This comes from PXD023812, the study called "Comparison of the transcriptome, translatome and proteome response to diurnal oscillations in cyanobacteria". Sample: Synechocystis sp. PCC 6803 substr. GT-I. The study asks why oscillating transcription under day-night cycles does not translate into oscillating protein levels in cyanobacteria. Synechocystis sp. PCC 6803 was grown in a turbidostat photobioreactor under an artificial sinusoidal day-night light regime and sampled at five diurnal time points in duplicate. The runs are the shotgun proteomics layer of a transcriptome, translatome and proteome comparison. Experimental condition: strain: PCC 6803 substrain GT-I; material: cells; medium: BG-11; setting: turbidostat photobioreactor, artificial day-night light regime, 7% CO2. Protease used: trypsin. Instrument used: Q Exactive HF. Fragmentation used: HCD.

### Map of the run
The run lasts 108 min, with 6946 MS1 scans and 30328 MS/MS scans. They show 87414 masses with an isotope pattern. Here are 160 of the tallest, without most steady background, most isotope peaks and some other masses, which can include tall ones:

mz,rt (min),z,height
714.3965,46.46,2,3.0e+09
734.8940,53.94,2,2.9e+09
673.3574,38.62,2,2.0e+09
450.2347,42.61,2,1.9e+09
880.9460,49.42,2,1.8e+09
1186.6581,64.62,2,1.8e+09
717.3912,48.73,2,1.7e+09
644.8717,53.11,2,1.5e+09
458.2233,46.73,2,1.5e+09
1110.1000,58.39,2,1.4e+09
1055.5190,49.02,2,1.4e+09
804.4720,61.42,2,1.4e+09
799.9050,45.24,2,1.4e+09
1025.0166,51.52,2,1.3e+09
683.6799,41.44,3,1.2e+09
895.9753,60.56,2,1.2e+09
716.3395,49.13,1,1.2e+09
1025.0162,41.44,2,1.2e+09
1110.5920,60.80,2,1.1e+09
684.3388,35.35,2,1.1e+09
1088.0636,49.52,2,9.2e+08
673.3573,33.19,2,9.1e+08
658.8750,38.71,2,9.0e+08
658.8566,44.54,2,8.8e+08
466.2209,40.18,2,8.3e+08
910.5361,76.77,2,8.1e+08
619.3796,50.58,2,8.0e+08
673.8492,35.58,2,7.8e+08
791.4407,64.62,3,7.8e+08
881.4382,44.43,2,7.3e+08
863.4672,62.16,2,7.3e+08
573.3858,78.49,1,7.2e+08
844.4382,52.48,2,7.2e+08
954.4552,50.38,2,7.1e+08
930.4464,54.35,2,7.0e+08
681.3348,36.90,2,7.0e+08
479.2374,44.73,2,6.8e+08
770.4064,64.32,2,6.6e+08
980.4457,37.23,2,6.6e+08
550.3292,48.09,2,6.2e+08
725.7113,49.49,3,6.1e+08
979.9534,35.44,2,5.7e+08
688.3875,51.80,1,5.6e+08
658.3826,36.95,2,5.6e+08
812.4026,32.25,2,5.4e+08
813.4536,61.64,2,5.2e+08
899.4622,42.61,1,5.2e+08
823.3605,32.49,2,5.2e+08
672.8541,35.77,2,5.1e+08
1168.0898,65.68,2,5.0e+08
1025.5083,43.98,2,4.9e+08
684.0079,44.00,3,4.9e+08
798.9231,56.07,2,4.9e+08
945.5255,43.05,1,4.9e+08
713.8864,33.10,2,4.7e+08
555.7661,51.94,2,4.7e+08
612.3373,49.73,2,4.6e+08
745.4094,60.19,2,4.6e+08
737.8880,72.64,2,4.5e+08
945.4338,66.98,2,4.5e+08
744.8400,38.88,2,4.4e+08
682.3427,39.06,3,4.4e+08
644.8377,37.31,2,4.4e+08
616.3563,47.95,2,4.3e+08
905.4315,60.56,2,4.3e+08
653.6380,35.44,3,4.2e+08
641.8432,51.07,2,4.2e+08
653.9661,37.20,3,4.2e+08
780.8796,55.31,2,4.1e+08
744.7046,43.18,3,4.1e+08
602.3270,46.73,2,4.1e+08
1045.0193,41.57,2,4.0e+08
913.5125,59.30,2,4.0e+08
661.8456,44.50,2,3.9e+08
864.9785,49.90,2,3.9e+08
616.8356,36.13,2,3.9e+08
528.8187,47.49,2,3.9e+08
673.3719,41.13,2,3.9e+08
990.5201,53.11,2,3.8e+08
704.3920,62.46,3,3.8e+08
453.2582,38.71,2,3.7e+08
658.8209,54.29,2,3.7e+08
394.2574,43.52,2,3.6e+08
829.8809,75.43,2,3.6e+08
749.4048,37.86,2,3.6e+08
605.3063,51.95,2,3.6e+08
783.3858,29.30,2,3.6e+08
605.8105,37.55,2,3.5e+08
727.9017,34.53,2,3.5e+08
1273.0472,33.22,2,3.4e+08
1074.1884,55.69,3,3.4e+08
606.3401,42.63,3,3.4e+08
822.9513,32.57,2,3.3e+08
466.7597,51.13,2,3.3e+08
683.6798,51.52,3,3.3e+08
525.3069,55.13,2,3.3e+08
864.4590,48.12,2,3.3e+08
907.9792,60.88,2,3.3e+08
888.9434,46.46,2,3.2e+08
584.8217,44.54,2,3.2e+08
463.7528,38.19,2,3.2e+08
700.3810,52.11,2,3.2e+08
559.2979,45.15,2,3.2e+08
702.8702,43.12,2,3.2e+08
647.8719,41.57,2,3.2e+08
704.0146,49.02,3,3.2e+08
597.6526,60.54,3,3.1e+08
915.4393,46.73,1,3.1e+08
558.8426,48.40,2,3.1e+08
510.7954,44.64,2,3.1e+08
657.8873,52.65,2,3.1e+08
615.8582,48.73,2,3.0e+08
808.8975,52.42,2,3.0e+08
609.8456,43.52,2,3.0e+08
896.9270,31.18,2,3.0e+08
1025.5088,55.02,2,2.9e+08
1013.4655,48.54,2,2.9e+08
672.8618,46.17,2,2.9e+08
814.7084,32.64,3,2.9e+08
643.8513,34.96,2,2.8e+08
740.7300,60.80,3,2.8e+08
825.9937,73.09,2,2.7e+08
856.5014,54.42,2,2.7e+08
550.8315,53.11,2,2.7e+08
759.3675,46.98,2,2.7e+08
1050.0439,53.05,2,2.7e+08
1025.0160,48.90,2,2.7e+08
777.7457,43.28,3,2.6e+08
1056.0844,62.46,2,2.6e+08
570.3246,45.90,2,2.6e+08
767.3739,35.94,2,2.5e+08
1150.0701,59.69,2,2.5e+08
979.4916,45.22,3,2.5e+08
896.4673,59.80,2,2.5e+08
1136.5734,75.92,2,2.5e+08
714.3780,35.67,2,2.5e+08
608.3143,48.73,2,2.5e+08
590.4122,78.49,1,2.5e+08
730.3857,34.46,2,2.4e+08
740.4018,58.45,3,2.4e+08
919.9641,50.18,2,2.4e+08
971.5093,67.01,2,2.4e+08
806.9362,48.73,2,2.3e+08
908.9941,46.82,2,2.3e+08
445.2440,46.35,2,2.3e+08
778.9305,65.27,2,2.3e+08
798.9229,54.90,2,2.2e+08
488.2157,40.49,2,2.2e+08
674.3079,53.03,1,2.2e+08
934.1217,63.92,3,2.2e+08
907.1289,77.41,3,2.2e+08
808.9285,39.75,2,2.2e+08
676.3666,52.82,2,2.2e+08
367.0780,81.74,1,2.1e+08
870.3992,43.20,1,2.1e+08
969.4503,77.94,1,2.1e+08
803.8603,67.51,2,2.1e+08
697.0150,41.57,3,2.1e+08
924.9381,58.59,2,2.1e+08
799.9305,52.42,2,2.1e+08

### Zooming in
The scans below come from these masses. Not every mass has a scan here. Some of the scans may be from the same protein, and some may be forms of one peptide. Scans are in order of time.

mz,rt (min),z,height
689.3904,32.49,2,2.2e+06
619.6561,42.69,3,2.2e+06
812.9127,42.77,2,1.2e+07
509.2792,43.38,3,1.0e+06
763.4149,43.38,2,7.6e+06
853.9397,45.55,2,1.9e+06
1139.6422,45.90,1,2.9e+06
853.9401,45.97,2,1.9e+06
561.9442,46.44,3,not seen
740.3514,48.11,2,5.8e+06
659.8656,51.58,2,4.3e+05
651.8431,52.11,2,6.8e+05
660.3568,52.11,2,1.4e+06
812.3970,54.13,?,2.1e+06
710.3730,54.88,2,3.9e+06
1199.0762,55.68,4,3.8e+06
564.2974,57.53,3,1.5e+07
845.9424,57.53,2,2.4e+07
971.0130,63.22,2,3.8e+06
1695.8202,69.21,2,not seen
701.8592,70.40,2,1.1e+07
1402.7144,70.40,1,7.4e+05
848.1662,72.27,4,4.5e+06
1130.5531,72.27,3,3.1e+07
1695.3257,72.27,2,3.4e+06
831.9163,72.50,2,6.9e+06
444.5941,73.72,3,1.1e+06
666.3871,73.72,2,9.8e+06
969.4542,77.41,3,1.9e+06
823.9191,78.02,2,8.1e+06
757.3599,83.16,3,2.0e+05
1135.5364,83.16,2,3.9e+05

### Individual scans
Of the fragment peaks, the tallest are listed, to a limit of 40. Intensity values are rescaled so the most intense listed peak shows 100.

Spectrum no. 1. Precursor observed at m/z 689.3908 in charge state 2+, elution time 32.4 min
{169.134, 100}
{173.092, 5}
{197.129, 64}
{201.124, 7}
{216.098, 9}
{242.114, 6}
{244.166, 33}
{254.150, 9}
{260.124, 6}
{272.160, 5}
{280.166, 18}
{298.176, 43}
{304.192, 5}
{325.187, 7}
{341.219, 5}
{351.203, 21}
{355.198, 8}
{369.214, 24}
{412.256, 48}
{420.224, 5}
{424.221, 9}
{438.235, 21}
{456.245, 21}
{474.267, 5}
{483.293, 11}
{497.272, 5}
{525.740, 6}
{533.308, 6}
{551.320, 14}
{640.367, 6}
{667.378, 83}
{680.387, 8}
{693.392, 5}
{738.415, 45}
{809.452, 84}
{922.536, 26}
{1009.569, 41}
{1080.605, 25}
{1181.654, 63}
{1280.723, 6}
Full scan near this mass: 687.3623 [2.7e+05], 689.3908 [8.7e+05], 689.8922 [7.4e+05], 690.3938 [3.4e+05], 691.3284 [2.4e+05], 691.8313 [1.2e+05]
Suggested sequence: PVTASIAAPSAPAPK - firm
Peak assignments:
mz,ion
169.134,a2
809.452,y9
667.378,y7
197.129,b2
1181.654,y13
412.256,y4
738.415,y8
298.176,b3
1009.569,y11
244.166,y2
922.536,y10
1080.605,y12
369.214,b4
456.245,b5
438.235,b5-H2O
351.203,b4-H2O
280.166,b3-H2O
551.320,b6-H2O
483.293,y5
424.221,internal-PSAPA
254.150,internal-VTA-H2O
680.387,p-H2O 2+
201.124,internal-VT
325.187,y7-H2O 2+
260.124,internal-TAS
640.367,b7
242.114,internal-TAS-H2O
1280.723,y14
693.392,b8-H2O
272.160,internal-VTA
341.219,a4
173.092,internal-TA

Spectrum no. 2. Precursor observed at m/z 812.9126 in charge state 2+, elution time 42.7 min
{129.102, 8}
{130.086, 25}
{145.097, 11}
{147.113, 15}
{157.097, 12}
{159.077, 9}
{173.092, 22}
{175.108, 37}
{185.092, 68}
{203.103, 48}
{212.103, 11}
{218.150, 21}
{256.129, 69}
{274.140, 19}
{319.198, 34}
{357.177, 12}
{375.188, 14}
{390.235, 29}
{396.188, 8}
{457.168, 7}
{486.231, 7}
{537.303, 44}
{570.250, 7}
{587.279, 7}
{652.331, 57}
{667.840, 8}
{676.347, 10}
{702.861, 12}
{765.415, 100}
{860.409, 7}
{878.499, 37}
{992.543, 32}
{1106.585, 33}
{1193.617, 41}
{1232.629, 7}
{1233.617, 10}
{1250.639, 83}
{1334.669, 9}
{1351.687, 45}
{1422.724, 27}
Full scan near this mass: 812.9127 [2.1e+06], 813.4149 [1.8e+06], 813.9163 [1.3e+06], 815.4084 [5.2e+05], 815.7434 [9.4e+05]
Suggested sequence: TTATGSNNIIDFATAK - firm
Peak assignments:
mz,ion
765.415,y7
1250.639,y12
256.129,b3-H2O
185.092,b2-H2O
652.331,y6
203.103,b2
1351.687,y13
537.303,y5
1193.617,y11
878.499,y8
175.108,a2
319.198,y3
1106.585,y10
992.543,y9
390.235,y4
1422.724,y14
130.086,y1-NH3
173.092,internal-TA
218.150,y2
274.140,b3
147.113,y1
375.188,b4
702.861,y14-H2O 2+
357.177,b4-H2O
145.097,internal-TA-CO
1233.617,y12-NH3
676.347,y13 2+
159.077,internal-TG
1334.669,y13-NH3
129.102,y1-H2O
667.840,y13-NH3 2+
1232.629,y12-H2O
860.409,b9

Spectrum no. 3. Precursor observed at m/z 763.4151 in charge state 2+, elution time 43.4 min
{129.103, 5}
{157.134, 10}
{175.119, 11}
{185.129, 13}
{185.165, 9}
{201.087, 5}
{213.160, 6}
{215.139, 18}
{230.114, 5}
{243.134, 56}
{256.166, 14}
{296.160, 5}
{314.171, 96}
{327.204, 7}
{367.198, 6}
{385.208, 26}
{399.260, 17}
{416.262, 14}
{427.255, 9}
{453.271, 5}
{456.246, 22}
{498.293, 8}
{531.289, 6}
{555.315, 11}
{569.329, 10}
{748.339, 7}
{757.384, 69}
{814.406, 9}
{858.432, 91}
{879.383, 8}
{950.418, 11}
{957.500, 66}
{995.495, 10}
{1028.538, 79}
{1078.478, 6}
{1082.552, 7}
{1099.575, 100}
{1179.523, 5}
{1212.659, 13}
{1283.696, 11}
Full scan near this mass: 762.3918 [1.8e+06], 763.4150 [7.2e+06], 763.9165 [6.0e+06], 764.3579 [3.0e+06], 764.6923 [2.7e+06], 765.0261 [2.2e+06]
Suggested sequence: LEAIAAVTPEDIQR - firm
Peak assignments:
mz,ion
1099.575,y10
314.171,b3
858.432,y7
1028.538,y9
757.384,y6
957.500,y8
243.134,b2
385.208,internal-EAIA
215.139,a2
399.260,a4
256.166,internal-AIA
416.262,y3
1212.659,y11
185.129,internal-AI
1283.696,y12
175.119,y1
569.329,b6
157.134,internal-AI-CO
427.255,b4
498.293,b5
327.204,internal-AIAA
1082.552,y10-NH3
531.289,y4
296.160,b3-H2O
201.087,internal-EA
Another precursor seems to contribute: EIQAM(+15.99)GPLQQTQAMC(+57.02)DLANR, charge 3, m/z 764.36; its peaks: y6 748.339, y7 879.383, y8 950.418, y9 1078.478, y10 1179.523

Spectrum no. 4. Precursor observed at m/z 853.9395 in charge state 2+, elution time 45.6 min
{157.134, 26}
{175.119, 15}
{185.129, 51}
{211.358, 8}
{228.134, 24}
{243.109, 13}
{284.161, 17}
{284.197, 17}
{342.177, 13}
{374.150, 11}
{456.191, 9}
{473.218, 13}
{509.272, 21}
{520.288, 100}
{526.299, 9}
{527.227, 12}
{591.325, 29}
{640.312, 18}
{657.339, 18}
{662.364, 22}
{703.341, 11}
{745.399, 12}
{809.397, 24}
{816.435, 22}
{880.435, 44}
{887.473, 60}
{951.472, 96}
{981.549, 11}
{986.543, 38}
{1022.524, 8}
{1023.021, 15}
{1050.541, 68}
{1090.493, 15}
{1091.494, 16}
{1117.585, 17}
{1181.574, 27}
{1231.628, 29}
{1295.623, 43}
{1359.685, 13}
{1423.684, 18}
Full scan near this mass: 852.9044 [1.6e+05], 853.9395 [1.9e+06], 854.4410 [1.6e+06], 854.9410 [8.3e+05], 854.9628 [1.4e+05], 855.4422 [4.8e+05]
Suggested sequence: ALVQNMVAAM(+15.99)AAPTFR - firm
Peak assignments:
mz,ion
520.288,y4
951.472,y9
1050.541,y10
887.473,y9-CH4SO
185.129,b2
880.435,y8
1295.623,y12
986.543,y10-CH4SO
1231.628,y12-CH4SO
591.325,y5
1181.574,y11
157.134,a2
809.397,y7
228.134,internal-VQ
662.364,y6
816.435,y8-CH4SO
509.272,b5-NH3
657.339,b6
1423.684,y13
640.312,b6-NH3
284.197,b3
1117.585,y11-CH4SO
175.119,y1
243.109,internal-QN
473.218,internal-VQNM
1359.685,y13-CH4SO
342.177,internal-VQN
745.399,y7-CH4SO
703.341,y13-H2O 2+
374.150,internal-QNM
526.299,b5

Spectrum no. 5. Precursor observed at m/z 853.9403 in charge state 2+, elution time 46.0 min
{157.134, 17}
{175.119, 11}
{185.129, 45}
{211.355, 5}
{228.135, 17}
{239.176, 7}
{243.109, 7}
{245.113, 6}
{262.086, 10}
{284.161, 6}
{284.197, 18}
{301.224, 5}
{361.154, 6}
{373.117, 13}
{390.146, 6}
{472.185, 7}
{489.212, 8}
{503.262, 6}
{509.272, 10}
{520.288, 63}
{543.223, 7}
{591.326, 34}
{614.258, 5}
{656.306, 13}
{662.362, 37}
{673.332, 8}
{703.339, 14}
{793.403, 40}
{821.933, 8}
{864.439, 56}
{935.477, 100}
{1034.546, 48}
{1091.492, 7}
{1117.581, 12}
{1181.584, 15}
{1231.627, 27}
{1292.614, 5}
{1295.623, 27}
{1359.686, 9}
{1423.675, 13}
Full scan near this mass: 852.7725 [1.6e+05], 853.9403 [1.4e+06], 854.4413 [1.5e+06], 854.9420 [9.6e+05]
The same precursor as scan 4 and at about the same time. A modification may sit on another residue here, which would move the fragments between the two sites. The peaks in common include that scan's b3, y1, y4, y5, y6, y11, y12 and y13.
Suggested sequence: ALVQNM(+15.99)VAAMAAPTFR - firm
Peak assignments:
mz,ion
935.477,y9
520.288,y4
864.439,y8
1034.546,y10
185.129,b2
793.403,y7
662.362,y6
591.326,y5
1295.623,y12
1231.627,y12-CH4SO
284.197,b3
228.135,internal-VQ
157.134,a2
1181.584,y11
703.339,y13-H2O 2+
656.306,b6-NH3
1423.675,y13
1117.581,y11-CH4SO
175.119,y1
509.272,b5-NH3
262.086,internal-NM(+15.99)
1359.686,y13-CH4SO
489.212,internal-VQNM(+15.99)
673.332,b6
243.109,internal-QN
503.262,y4-NH3
361.154,internal-NM(+15.99)V
390.146,internal-QNM(+15.99)

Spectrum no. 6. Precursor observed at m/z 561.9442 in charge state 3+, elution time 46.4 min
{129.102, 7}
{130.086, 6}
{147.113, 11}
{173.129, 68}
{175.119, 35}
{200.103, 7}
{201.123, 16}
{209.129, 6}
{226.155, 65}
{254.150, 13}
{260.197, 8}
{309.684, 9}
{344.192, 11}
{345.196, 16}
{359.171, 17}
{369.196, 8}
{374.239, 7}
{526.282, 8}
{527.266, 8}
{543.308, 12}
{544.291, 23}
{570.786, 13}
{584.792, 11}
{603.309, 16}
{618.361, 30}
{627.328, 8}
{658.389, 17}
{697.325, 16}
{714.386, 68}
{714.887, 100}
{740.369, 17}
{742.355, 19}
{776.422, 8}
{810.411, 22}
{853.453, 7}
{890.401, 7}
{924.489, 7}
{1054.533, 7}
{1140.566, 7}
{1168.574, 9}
Suggested sequence: SLDDLSEALHGEIER - firm
Peak assignments:
mz,ion
173.129,a2
175.119,y1
742.355,y13 2+
740.369,y6
603.309,y5
201.123,b2
570.786,y10 2+
527.266,y9 2+
627.328,y11 2+
1140.566,y10
924.489,y8
853.453,y7
209.129,y3 2+

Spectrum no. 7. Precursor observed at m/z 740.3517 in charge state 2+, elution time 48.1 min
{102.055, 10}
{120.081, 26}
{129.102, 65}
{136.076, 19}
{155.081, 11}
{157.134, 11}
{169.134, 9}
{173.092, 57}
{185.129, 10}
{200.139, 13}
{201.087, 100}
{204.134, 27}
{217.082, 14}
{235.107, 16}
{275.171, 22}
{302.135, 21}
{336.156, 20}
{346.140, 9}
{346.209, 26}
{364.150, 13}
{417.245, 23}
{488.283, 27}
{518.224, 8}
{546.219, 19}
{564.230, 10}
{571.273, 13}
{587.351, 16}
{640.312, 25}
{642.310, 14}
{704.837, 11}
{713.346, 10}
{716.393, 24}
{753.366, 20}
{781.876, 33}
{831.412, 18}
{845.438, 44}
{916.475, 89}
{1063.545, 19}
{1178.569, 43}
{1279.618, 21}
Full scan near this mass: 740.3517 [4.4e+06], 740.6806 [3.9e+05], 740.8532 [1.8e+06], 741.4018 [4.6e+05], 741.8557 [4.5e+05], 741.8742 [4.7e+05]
Suggested sequence: AETN(+0.98)FAEEVAAAAKG - firm
Peak assignments:
mz,ion
201.087,b2
916.475,y10
173.092,a2
845.438,y9
1178.569,y12
488.283,y6
204.134,y2
120.081,imm F
346.209,y4
640.312,y13 2+
716.393,y8
417.245,y5
275.171,y3
302.135,b3
1279.618,y13
546.219,b5-H2O
1063.545,y11
587.351,y7
217.082,internal-TN(+0.98)
364.150,internal-TN(+0.98)F
200.139,internal-AK
704.837,y14 2+
102.055,imm E
564.230,b5
346.140,internal-TN(+0.98)F-H2O

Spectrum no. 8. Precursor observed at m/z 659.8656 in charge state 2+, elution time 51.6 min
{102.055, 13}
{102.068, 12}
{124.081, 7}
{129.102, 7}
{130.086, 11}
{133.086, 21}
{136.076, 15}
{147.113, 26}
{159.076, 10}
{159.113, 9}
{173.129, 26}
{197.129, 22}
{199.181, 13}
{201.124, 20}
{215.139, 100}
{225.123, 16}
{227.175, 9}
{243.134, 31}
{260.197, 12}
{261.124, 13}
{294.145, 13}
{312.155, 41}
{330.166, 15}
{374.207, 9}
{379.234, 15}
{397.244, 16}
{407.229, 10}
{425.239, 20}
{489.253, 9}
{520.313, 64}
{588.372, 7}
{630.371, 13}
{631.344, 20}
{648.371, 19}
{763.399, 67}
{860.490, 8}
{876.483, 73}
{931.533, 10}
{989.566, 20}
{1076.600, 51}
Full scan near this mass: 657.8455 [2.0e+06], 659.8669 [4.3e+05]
Suggested sequence: ELSLLDQPYIK - firm
Peak assignments:
mz,ion
215.139,a2
876.483,y7
763.399,y6
520.313,y4
1076.600,y9
312.155,b3-H2O
243.134,b2
147.113,y1
173.129,internal-LS-CO
201.124,internal-LS
425.239,b4-H2O
989.566,y8
631.344,y5-NH3
648.371,y5
225.123,b2-H2O
136.076,imm Y
330.166,b3
102.055,a1
199.181,internal-LL-CO
261.124,internal-PY
260.197,y2
130.086,y1-NH3
227.175,internal-LL
374.207,internal-PYI
129.102,y1-H2O

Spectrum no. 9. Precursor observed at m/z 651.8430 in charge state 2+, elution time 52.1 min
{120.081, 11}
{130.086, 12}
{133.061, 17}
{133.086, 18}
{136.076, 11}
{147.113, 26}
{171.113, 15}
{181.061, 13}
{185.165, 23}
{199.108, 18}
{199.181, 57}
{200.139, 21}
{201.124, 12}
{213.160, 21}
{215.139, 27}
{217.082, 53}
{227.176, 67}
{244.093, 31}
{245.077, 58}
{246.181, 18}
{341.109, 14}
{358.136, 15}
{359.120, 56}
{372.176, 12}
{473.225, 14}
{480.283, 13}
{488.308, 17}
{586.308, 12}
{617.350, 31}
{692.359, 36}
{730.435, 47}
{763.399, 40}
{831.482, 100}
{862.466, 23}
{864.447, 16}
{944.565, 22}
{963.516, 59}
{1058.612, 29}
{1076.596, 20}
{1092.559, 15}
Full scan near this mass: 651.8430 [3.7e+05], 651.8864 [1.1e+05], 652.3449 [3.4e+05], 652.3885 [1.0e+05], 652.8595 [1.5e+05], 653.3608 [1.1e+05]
Suggested sequence: DQ(+0.98)NLTIEELVK - good
Peak assignments:
mz,ion
831.482,y7
245.077,b2
359.120,b3
217.082,a2
730.435,y6
244.093,internal-Q(+0.98)N
617.350,y5
1058.612,y9
215.139,internal-LT
147.113,y1
185.165,internal-LV-CO
944.565,y8
213.160,internal-LV
246.181,y2
488.308,y4
341.109,b3-H2O
473.225,internal-TIEE
130.086,y1-NH3
372.176,internal-IEE

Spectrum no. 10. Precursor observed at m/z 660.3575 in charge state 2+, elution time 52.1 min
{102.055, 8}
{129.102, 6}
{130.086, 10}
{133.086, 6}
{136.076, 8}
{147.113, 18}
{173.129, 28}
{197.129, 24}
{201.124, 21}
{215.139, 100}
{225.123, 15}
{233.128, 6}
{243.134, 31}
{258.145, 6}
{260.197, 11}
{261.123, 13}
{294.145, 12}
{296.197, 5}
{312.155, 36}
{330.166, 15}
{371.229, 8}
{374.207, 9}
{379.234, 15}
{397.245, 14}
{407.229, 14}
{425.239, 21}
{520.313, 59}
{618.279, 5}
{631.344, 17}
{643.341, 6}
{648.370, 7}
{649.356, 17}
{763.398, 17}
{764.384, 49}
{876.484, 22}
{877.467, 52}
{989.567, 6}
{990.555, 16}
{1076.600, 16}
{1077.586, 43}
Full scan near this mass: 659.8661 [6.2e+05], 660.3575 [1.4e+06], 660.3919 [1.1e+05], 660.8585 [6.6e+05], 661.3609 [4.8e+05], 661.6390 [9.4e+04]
Relative to scan 8, this peptide measures about 0.98 Da heavier. Recurring here: scan 8's b2, b3, y1, y2 and y4. Shifted by that mass: that scan's y5 to 649.356, y6 to 764.384, y7 to 877.467, y8 to 990.555, y9 to 1077.586.
Suggested sequence: ELSLLDQ(+0.98)PYIK - good
Peak assignments:
mz,ion
215.139,a2
520.313,y4
877.467,y7
764.384,y6
1077.586,y9
312.155,b3-H2O
243.134,b2
173.129,internal-LS-CO
201.124,internal-LS
425.239,b4-H2O
147.113,y1
649.356,y5
990.555,y8
225.123,b2-H2O
330.166,b3
261.123,internal-PY
260.197,y2
130.086,y1-NH3
374.207,internal-PYI
136.076,imm Y
102.055,a1
129.102,y1-H2O
233.128,internal-PY-CO

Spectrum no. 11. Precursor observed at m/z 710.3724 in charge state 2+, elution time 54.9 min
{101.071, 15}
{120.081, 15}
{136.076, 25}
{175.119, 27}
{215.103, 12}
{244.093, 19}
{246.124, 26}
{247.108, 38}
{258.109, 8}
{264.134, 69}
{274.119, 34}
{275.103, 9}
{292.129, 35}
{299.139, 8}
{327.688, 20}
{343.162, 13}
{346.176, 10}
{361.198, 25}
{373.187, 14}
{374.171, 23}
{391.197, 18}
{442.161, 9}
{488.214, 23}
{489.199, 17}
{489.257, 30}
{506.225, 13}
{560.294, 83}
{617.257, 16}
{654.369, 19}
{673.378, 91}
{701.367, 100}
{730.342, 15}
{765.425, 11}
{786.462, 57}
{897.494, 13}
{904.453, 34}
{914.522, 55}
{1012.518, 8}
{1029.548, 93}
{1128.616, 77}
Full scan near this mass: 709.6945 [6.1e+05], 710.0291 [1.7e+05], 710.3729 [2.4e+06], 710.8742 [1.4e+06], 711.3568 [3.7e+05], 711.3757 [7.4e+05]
Suggested sequence: QYVDQLLAQWR - firm
Peak assignments:
mz,ion
701.367,p-H2O 2+
1029.548,y8
673.378,y5
560.294,y4
1128.616,y9
264.134,a2
786.462,y6
914.522,y7
292.129,b2
274.119,b2-H2O
489.257,y3
175.119,y1
136.076,imm Y
361.198,y2
488.214,b4-H2O
374.171,b3-NH3
244.093,internal-DQ
391.197,b3
489.199,b4-NH3
617.257,b5-NH3
730.342,b6-NH3
101.071,a1
373.187,b3-H2O
897.494,y7-NH3
343.162,internal-VDQ
506.225,b4
215.103,internal-VD
275.103,b2-NH3
1012.518,y8-NH3

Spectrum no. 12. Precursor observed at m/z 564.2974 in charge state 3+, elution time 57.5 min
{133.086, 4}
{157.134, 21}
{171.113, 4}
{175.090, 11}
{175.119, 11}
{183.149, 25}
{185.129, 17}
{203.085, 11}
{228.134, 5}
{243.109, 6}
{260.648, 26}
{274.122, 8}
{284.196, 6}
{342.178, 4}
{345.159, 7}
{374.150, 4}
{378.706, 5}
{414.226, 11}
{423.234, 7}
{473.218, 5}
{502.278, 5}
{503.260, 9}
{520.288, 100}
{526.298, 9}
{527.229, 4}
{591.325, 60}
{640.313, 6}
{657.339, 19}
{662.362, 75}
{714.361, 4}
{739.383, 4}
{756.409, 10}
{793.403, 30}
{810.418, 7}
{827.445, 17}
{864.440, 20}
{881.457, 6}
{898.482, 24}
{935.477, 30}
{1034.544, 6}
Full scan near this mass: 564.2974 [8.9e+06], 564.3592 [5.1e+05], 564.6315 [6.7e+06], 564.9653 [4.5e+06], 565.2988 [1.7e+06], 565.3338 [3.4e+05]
Compared with scan 4, this peptide measures about 15.99 Da lighter. Recurring here: that scan's b2, b3, b5, b6, y1, y4, y5 and y6. Shifted by that mass: that scan's y7 to 793.403, y8 to 864.440, y9 to 935.477, y10 to 1034.544.
Suggested sequence: ALVQNMVAAMAAPTFR - firm
Peak assignments:
mz,ion
520.288,y4
662.362,y6
591.325,y5
793.403,y7
935.477,y9
260.648,y4 2+
898.482,b9
157.134,a2
864.440,y8
657.339,b6
185.129,b2
827.445,b8
203.085,internal-AM
175.119,y1
175.090,internal-AM-CO
756.409,b7
526.298,b5
503.260,y4-NH3
274.122,internal-AAM
810.418,y15 2+
423.234,y3
345.159,internal-NMV
640.313,y12 2+
243.109,internal-QN
1034.544,y10
284.196,b3
881.457,b9-NH3
228.134,internal-VQ
473.218,internal-VQNM
502.278,y4-H2O
374.150,internal-QNM
342.178,internal-VQN
739.383,b7-NH3
171.113,internal-VA

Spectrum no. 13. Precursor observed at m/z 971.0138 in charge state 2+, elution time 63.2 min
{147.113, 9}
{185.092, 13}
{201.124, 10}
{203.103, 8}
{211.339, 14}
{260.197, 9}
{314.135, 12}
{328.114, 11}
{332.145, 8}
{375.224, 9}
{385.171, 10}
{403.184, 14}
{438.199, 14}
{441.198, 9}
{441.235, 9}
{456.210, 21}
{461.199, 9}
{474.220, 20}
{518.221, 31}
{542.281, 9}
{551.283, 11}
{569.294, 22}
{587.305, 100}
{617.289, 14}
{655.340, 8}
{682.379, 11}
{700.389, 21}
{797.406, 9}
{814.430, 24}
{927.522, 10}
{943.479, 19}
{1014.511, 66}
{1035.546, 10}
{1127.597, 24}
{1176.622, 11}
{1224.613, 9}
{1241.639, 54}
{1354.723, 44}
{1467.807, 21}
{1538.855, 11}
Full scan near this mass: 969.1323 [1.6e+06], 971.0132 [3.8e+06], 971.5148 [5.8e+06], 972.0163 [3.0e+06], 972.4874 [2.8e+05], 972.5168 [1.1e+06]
Suggested sequence: TTEAALLNIAENLPDDLK - firm
Peak assignments:
mz,ion
587.305,b6
1014.511,y9
1241.639,b12
1354.723,b13
1127.597,b11
814.430,b8
569.294,b6-H2O
1467.807,y13
456.210,b5-H2O
700.389,b7
474.220,b5
943.479,y8
403.184,b4
185.092,b2-H2O
314.135,b3-H2O
682.379,b7-H2O
328.114,internal-PDD
1538.855,y14
385.171,b4-H2O
927.522,b9
260.197,y2
147.113,y1
441.198,internal-LPDD
375.224,y3
797.406,b8-NH3
1224.613,b12-NH3
332.145,b3
203.103,b2

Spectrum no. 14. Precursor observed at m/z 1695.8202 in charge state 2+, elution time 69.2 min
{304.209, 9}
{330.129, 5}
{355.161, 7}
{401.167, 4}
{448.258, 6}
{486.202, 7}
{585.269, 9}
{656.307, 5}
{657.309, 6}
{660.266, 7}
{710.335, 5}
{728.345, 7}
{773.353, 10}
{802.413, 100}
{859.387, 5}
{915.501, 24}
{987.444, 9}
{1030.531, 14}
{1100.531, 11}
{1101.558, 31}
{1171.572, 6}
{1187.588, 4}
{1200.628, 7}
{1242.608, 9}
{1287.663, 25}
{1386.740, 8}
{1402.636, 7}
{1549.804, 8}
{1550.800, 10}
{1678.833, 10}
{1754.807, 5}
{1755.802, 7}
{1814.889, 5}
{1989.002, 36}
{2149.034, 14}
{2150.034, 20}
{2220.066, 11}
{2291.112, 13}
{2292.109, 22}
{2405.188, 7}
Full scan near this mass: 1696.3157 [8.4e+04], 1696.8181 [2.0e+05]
Suggested sequence: DLVN(+0.98)DVAMQIAAC(+57.02)PNVEYVSVADIPQEMVAK - good
Peak assignments:
mz,ion
802.413,y7
1989.002,y18
1101.558,y10
1287.663,y12
915.501,y8
2292.109,y21 M+1
2150.034,y19 M+1
1030.531,y9
2149.034,y19
2291.112,y21
1100.531,b10
2220.066,y20
1678.833,y15
1550.800,y14 M+1
987.444,b9
1242.608,b12
585.269,internal-PQEMV
1386.740,y13
1549.804,y14
728.345,b7
1402.636,b13
486.202,internal-PQEM
1200.628,y11
355.161,internal-PQE
448.258,y4
1171.572,b11
657.309,b6
656.307,internal-PQEMVA
859.387,b8
330.129,internal-VN(+0.98)D
710.335,b7-H2O
401.167,internal-N(+0.98)DVA

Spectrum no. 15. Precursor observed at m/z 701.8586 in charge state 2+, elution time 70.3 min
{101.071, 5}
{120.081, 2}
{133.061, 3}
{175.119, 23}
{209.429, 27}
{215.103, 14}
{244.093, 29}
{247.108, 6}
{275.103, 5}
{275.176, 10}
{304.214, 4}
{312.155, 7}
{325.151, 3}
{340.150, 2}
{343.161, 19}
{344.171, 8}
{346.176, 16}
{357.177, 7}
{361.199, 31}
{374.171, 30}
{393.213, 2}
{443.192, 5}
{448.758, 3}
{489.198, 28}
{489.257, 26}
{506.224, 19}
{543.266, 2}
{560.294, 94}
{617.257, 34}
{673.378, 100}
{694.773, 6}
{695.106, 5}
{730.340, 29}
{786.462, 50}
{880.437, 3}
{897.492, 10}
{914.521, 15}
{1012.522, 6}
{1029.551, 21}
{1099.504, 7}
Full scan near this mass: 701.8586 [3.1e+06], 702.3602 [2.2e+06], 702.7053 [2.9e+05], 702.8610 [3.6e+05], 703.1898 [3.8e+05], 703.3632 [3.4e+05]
Relative to scan 11, this peptide measures about 17.03 Da lighter. The peaks in common include scan 11's y1, y2, y3, y4, y5, y6, y7 and y8. Shifted by that mass: that scan's b2 to 275.103, b3 to 374.171, b4 to 489.198.
Suggested sequence: (-17.03)-QYVDQLLAQWR - firm
Peak assignments:
mz,ion
673.378,y5
560.294,y4
786.462,y6
617.257,b5
361.199,y2
374.171,b3
244.093,internal-DQ
730.340,b6
489.198,b4
489.257,y3
175.119,y1
1029.551,y8
343.161,internal-VDQ
506.224,internal-YVDQ
346.176,a3
914.521,y7
215.103,internal-VD
897.492,y7-NH3
344.171,y2-NH3
357.177,internal-DQL
247.108,a2
1012.522,y8-NH3
101.071,imm Q
275.103,b2
543.266,y4-NH3

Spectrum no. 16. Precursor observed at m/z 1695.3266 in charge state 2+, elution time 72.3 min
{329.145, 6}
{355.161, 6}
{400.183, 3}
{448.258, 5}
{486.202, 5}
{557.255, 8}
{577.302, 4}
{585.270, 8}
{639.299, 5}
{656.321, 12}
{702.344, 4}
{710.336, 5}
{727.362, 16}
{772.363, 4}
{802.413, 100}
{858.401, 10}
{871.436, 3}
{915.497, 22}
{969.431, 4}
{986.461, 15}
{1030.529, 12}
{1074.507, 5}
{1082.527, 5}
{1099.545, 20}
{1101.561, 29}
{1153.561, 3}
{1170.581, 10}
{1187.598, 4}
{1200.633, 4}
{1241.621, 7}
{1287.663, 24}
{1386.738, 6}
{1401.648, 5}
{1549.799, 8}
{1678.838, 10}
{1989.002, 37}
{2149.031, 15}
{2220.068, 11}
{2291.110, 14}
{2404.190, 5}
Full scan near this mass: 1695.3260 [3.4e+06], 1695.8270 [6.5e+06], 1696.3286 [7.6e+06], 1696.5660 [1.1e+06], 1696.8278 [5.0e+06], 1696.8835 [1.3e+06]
Relative to scan 14, the neutral mass is about 0.99 Da lighter. The peaks in common include that scan's y12, y13, y14, y15, y18, y19, y20 and y21. Moved by the same mass: scan 14's b6 to 656.321, b7 to 727.362, b8 to 858.401, b9 to 986.461, b10 to 1099.545.
Suggested sequence: DLVNDVAMQIAAC(+57.02)PNVEYVSVADIPQEMVAK - firm
Peak assignments:
mz,ion
802.413,y7
1989.002,y18
1101.561,y10
1287.663,y12
915.497,y8
1099.545,b10
727.362,b7
2149.031,y19
986.461,b9
2291.110,y21
656.321,b6
1030.529,y9
2220.068,y20
858.401,b8
1170.581,b11
1678.838,y15
1549.799,y14
557.255,b5
585.270,internal-PQEMV
1241.621,b12
1386.738,y13
329.145,internal-VND
355.161,internal-PQE
486.202,internal-PQEM
1401.648,b13
710.336,b7-NH3
448.258,y4
2404.190,y22
639.299,b6-NH3
1082.527,b10-NH3
702.344,internal-PNVEYV
1200.633,y11
577.302,y5
969.431,b9-NH3
1153.561,b11-NH3
400.183,internal-NDVA

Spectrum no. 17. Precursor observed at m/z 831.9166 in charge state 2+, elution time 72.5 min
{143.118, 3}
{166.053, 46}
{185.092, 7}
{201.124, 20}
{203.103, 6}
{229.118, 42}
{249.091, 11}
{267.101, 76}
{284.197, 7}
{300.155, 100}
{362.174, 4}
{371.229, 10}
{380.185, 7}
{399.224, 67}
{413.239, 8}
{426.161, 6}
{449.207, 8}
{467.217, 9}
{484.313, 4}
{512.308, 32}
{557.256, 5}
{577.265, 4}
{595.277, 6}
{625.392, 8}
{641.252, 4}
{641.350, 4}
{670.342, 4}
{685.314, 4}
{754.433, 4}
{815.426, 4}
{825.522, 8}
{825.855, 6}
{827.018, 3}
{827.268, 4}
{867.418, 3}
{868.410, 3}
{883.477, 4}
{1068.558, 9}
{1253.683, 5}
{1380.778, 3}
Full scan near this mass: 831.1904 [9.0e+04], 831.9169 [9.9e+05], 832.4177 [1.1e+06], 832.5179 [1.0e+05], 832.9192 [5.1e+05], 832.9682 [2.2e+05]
Suggested sequence: DLAVIIEENAQSLTM(+15.99) - firm
Peak assignments:
mz,ion
300.155,b3
267.101,y2
399.224,b4
166.053,y1
229.118,b2
512.308,b5
201.124,a2
249.091,y2-H2O
371.229,a4
1068.558,b10
467.217,y4
625.392,b6
449.207,y4-H2O
284.197,internal-LAV
380.185,y3
595.277,y5
203.103,y2-CH4SO
362.174,y3-H2O
484.313,a5
754.433,b7
883.477,b8
577.265,y5-H2O

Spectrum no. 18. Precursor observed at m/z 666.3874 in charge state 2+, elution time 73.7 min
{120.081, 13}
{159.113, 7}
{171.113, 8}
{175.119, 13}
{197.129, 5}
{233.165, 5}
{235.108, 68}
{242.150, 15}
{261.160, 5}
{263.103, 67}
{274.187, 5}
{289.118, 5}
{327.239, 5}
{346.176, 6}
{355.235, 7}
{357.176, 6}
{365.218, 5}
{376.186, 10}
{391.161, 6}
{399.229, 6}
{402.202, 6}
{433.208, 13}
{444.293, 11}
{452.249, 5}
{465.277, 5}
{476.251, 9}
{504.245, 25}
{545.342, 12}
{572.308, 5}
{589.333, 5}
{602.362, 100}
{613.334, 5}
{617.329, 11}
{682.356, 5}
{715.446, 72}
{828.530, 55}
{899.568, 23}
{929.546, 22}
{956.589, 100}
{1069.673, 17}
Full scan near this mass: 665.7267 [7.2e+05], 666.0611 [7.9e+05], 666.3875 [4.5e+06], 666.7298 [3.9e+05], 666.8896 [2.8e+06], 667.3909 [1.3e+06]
Suggested sequence: DFLGALLGTGLVR - firm
Peak assignments:
mz,ion
956.589,y10
602.362,y6
715.446,y7
235.108,a2
263.103,b2
828.530,y8
504.245,b5
899.568,y9
1069.673,y11
242.150,internal-LGA
120.081,imm F
433.208,b4
175.119,y1
545.342,y5
617.329,b6
444.293,y4
376.186,b3
476.251,a5
171.113,internal-LG
355.235,internal-LGAL
233.165,internal-FL-CO
274.187,y2
589.333,a6
261.160,internal-FL

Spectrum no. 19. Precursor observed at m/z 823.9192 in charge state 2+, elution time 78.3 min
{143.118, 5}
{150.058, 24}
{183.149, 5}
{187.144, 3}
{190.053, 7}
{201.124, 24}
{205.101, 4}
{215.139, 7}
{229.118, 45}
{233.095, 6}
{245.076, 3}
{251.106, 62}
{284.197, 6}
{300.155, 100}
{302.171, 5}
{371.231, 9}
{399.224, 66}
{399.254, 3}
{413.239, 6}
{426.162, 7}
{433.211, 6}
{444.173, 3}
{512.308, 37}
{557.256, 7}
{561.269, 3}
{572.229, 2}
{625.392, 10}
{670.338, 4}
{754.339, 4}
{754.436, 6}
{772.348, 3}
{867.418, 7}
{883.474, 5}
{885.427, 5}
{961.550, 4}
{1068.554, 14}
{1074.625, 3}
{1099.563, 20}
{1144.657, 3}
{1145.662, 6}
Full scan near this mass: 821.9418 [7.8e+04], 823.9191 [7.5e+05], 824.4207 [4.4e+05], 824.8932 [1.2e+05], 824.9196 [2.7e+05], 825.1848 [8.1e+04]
Against scan 17, this peptide measures about 15.99 Da lighter. Recurring here: that scan's b2, b3, b4, b5, b6, b7, b8 and b10. Moved by the same mass: scan 17's y1 to 150.058, y2 to 251.106.
Suggested sequence: DLAVIIEENAQSLTM - firm
Peak assignments:
mz,ion
300.155,b3
399.224,b4
251.106,y2
229.118,b2
512.308,b5
150.058,y1
201.124,a2
1068.554,b10
625.392,b6
371.231,a4
215.139,internal-LT
433.211,y4-H2O
233.095,y2-H2O
284.197,internal-LAV
754.436,b7
883.474,b8
302.171,internal-SLT
187.144,internal-LT-CO
561.269,y5-H2O
444.173,internal-EENA

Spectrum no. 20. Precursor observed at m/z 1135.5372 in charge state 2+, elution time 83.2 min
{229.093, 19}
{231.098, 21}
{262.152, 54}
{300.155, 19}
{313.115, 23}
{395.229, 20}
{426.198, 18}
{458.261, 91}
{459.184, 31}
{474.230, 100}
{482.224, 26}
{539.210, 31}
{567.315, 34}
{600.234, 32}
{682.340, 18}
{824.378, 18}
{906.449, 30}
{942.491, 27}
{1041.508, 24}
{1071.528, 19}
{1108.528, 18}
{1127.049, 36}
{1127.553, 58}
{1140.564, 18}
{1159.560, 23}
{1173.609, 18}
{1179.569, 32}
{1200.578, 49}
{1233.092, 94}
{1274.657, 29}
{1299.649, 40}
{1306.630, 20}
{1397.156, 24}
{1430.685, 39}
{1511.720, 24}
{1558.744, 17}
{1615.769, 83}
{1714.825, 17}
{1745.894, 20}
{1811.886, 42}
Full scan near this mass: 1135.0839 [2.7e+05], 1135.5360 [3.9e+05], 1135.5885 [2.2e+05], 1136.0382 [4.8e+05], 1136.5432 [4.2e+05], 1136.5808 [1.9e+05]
Suggested sequence: TENNPVGQMVEEFLDTAFTK - firm
Peak assignments:
mz,ion
1615.769,y14
1200.578,y10
1811.886,y16
1299.649,y11
1430.685,y12
567.315,y5
459.184,b4
539.210,b5-NH3
906.449,y16 2+
942.491,y8
231.098,b2
395.229,y3
1071.528,y9
682.340,y6
1714.825,y15
1558.744,y13

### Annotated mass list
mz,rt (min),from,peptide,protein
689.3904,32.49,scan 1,PVTASIAAPSAPAPK,odhB
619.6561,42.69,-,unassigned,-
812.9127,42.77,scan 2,TTATGSNNIIDFATAK,sll0982
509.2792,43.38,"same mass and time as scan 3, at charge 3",LEAIAAVTPEDIQR,pqqE
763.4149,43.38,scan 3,LEAIAAVTPEDIQR,pqqE
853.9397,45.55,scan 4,ALVQNMVAAM(+15.99)AAPTFR,odhB
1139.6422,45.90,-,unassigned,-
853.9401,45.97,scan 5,ALVQNM(+15.99)VAAMAAPTFR,odhB
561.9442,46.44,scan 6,SLDDLSEALHGEIER,pqqE
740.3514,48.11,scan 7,AETN(+0.98)FAEEVAAAAKG,tsf
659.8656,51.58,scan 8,ELSLLDQPYIK,tsf
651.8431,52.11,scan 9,DQ(+0.98)NLTIEELVK,tsf
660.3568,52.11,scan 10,ELSLLDQ(+0.98)PYIK,tsf
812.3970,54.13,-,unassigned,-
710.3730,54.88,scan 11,QYVDQLLAQWR,sll0982
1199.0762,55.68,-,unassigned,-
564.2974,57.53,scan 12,ALVQNMVAAMAAPTFR,odhB
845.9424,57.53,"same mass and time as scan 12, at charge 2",ALVQNMVAAMAAPTFR,odhB
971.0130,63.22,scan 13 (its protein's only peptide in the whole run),TTEAALLNIAENLPDDLK,Ssl2138 protein (P74244) (rests on one peptide)
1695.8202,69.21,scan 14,DLVN(+0.98)DVAMQIAAC(+57.02)PNVEYVSVADIPQEMVAK,tsf
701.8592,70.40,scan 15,(-17.03)-QYVDQLLAQWR,sll0982
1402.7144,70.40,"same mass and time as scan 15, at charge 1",(-17.03)-QYVDQLLAQWR,sll0982
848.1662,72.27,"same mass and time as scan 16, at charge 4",DLVNDVAMQIAAC(+57.02)PNVEYVSVADIPQEMVAK,tsf
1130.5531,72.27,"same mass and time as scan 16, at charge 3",DLVNDVAMQIAAC(+57.02)PNVEYVSVADIPQEMVAK,tsf
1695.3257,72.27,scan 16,DLVNDVAMQIAAC(+57.02)PNVEYVSVADIPQEMVAK,tsf
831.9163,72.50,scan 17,DLAVIIEENAQSLTM(+15.99),odhB
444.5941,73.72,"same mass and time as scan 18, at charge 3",DFLGALLGTGLVR,Sll1252 protein (P74082)
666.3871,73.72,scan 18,DFLGALLGTGLVR,Sll1252 protein (P74082)
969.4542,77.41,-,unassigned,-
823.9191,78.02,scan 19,DLAVIIEENAQSLTM,odhB
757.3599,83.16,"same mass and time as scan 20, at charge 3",TENNPVGQMVEEFLDTAFTK,pqqE
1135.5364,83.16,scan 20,TENNPVGQMVEEFLDTAFTK,pqqE

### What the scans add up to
- Scans 1, 4, 5, 12, 17 and 19: 3 peptides of Dihydrolipoamide acetyltransferase component of pyruvate dehydrogenase complex (odhB, P74510). These scans cover residues 179-193, 222-237 and 419-433 of its 433 residues.
- Scans 2, 11 and 15: 2 peptides of Uncharacterized thylakoid-associated protein sll0982 (sll0982, P73152). These scans cover residues 67-77 and 87-102 of its 128 residues.
- Scans 3, 6 and 20: 3 peptides of Protease (pqqE, P74305). These scans cover residues 239-258, 421-435 and 488-501 of its 524 residues.
- Scans 7, 8, 9, 10, 14 and 16: 4 peptides of Elongation factor Ts (tsf, P74070). These scans cover residues 93-123, 156-177 and 204-218 of its 218 residues.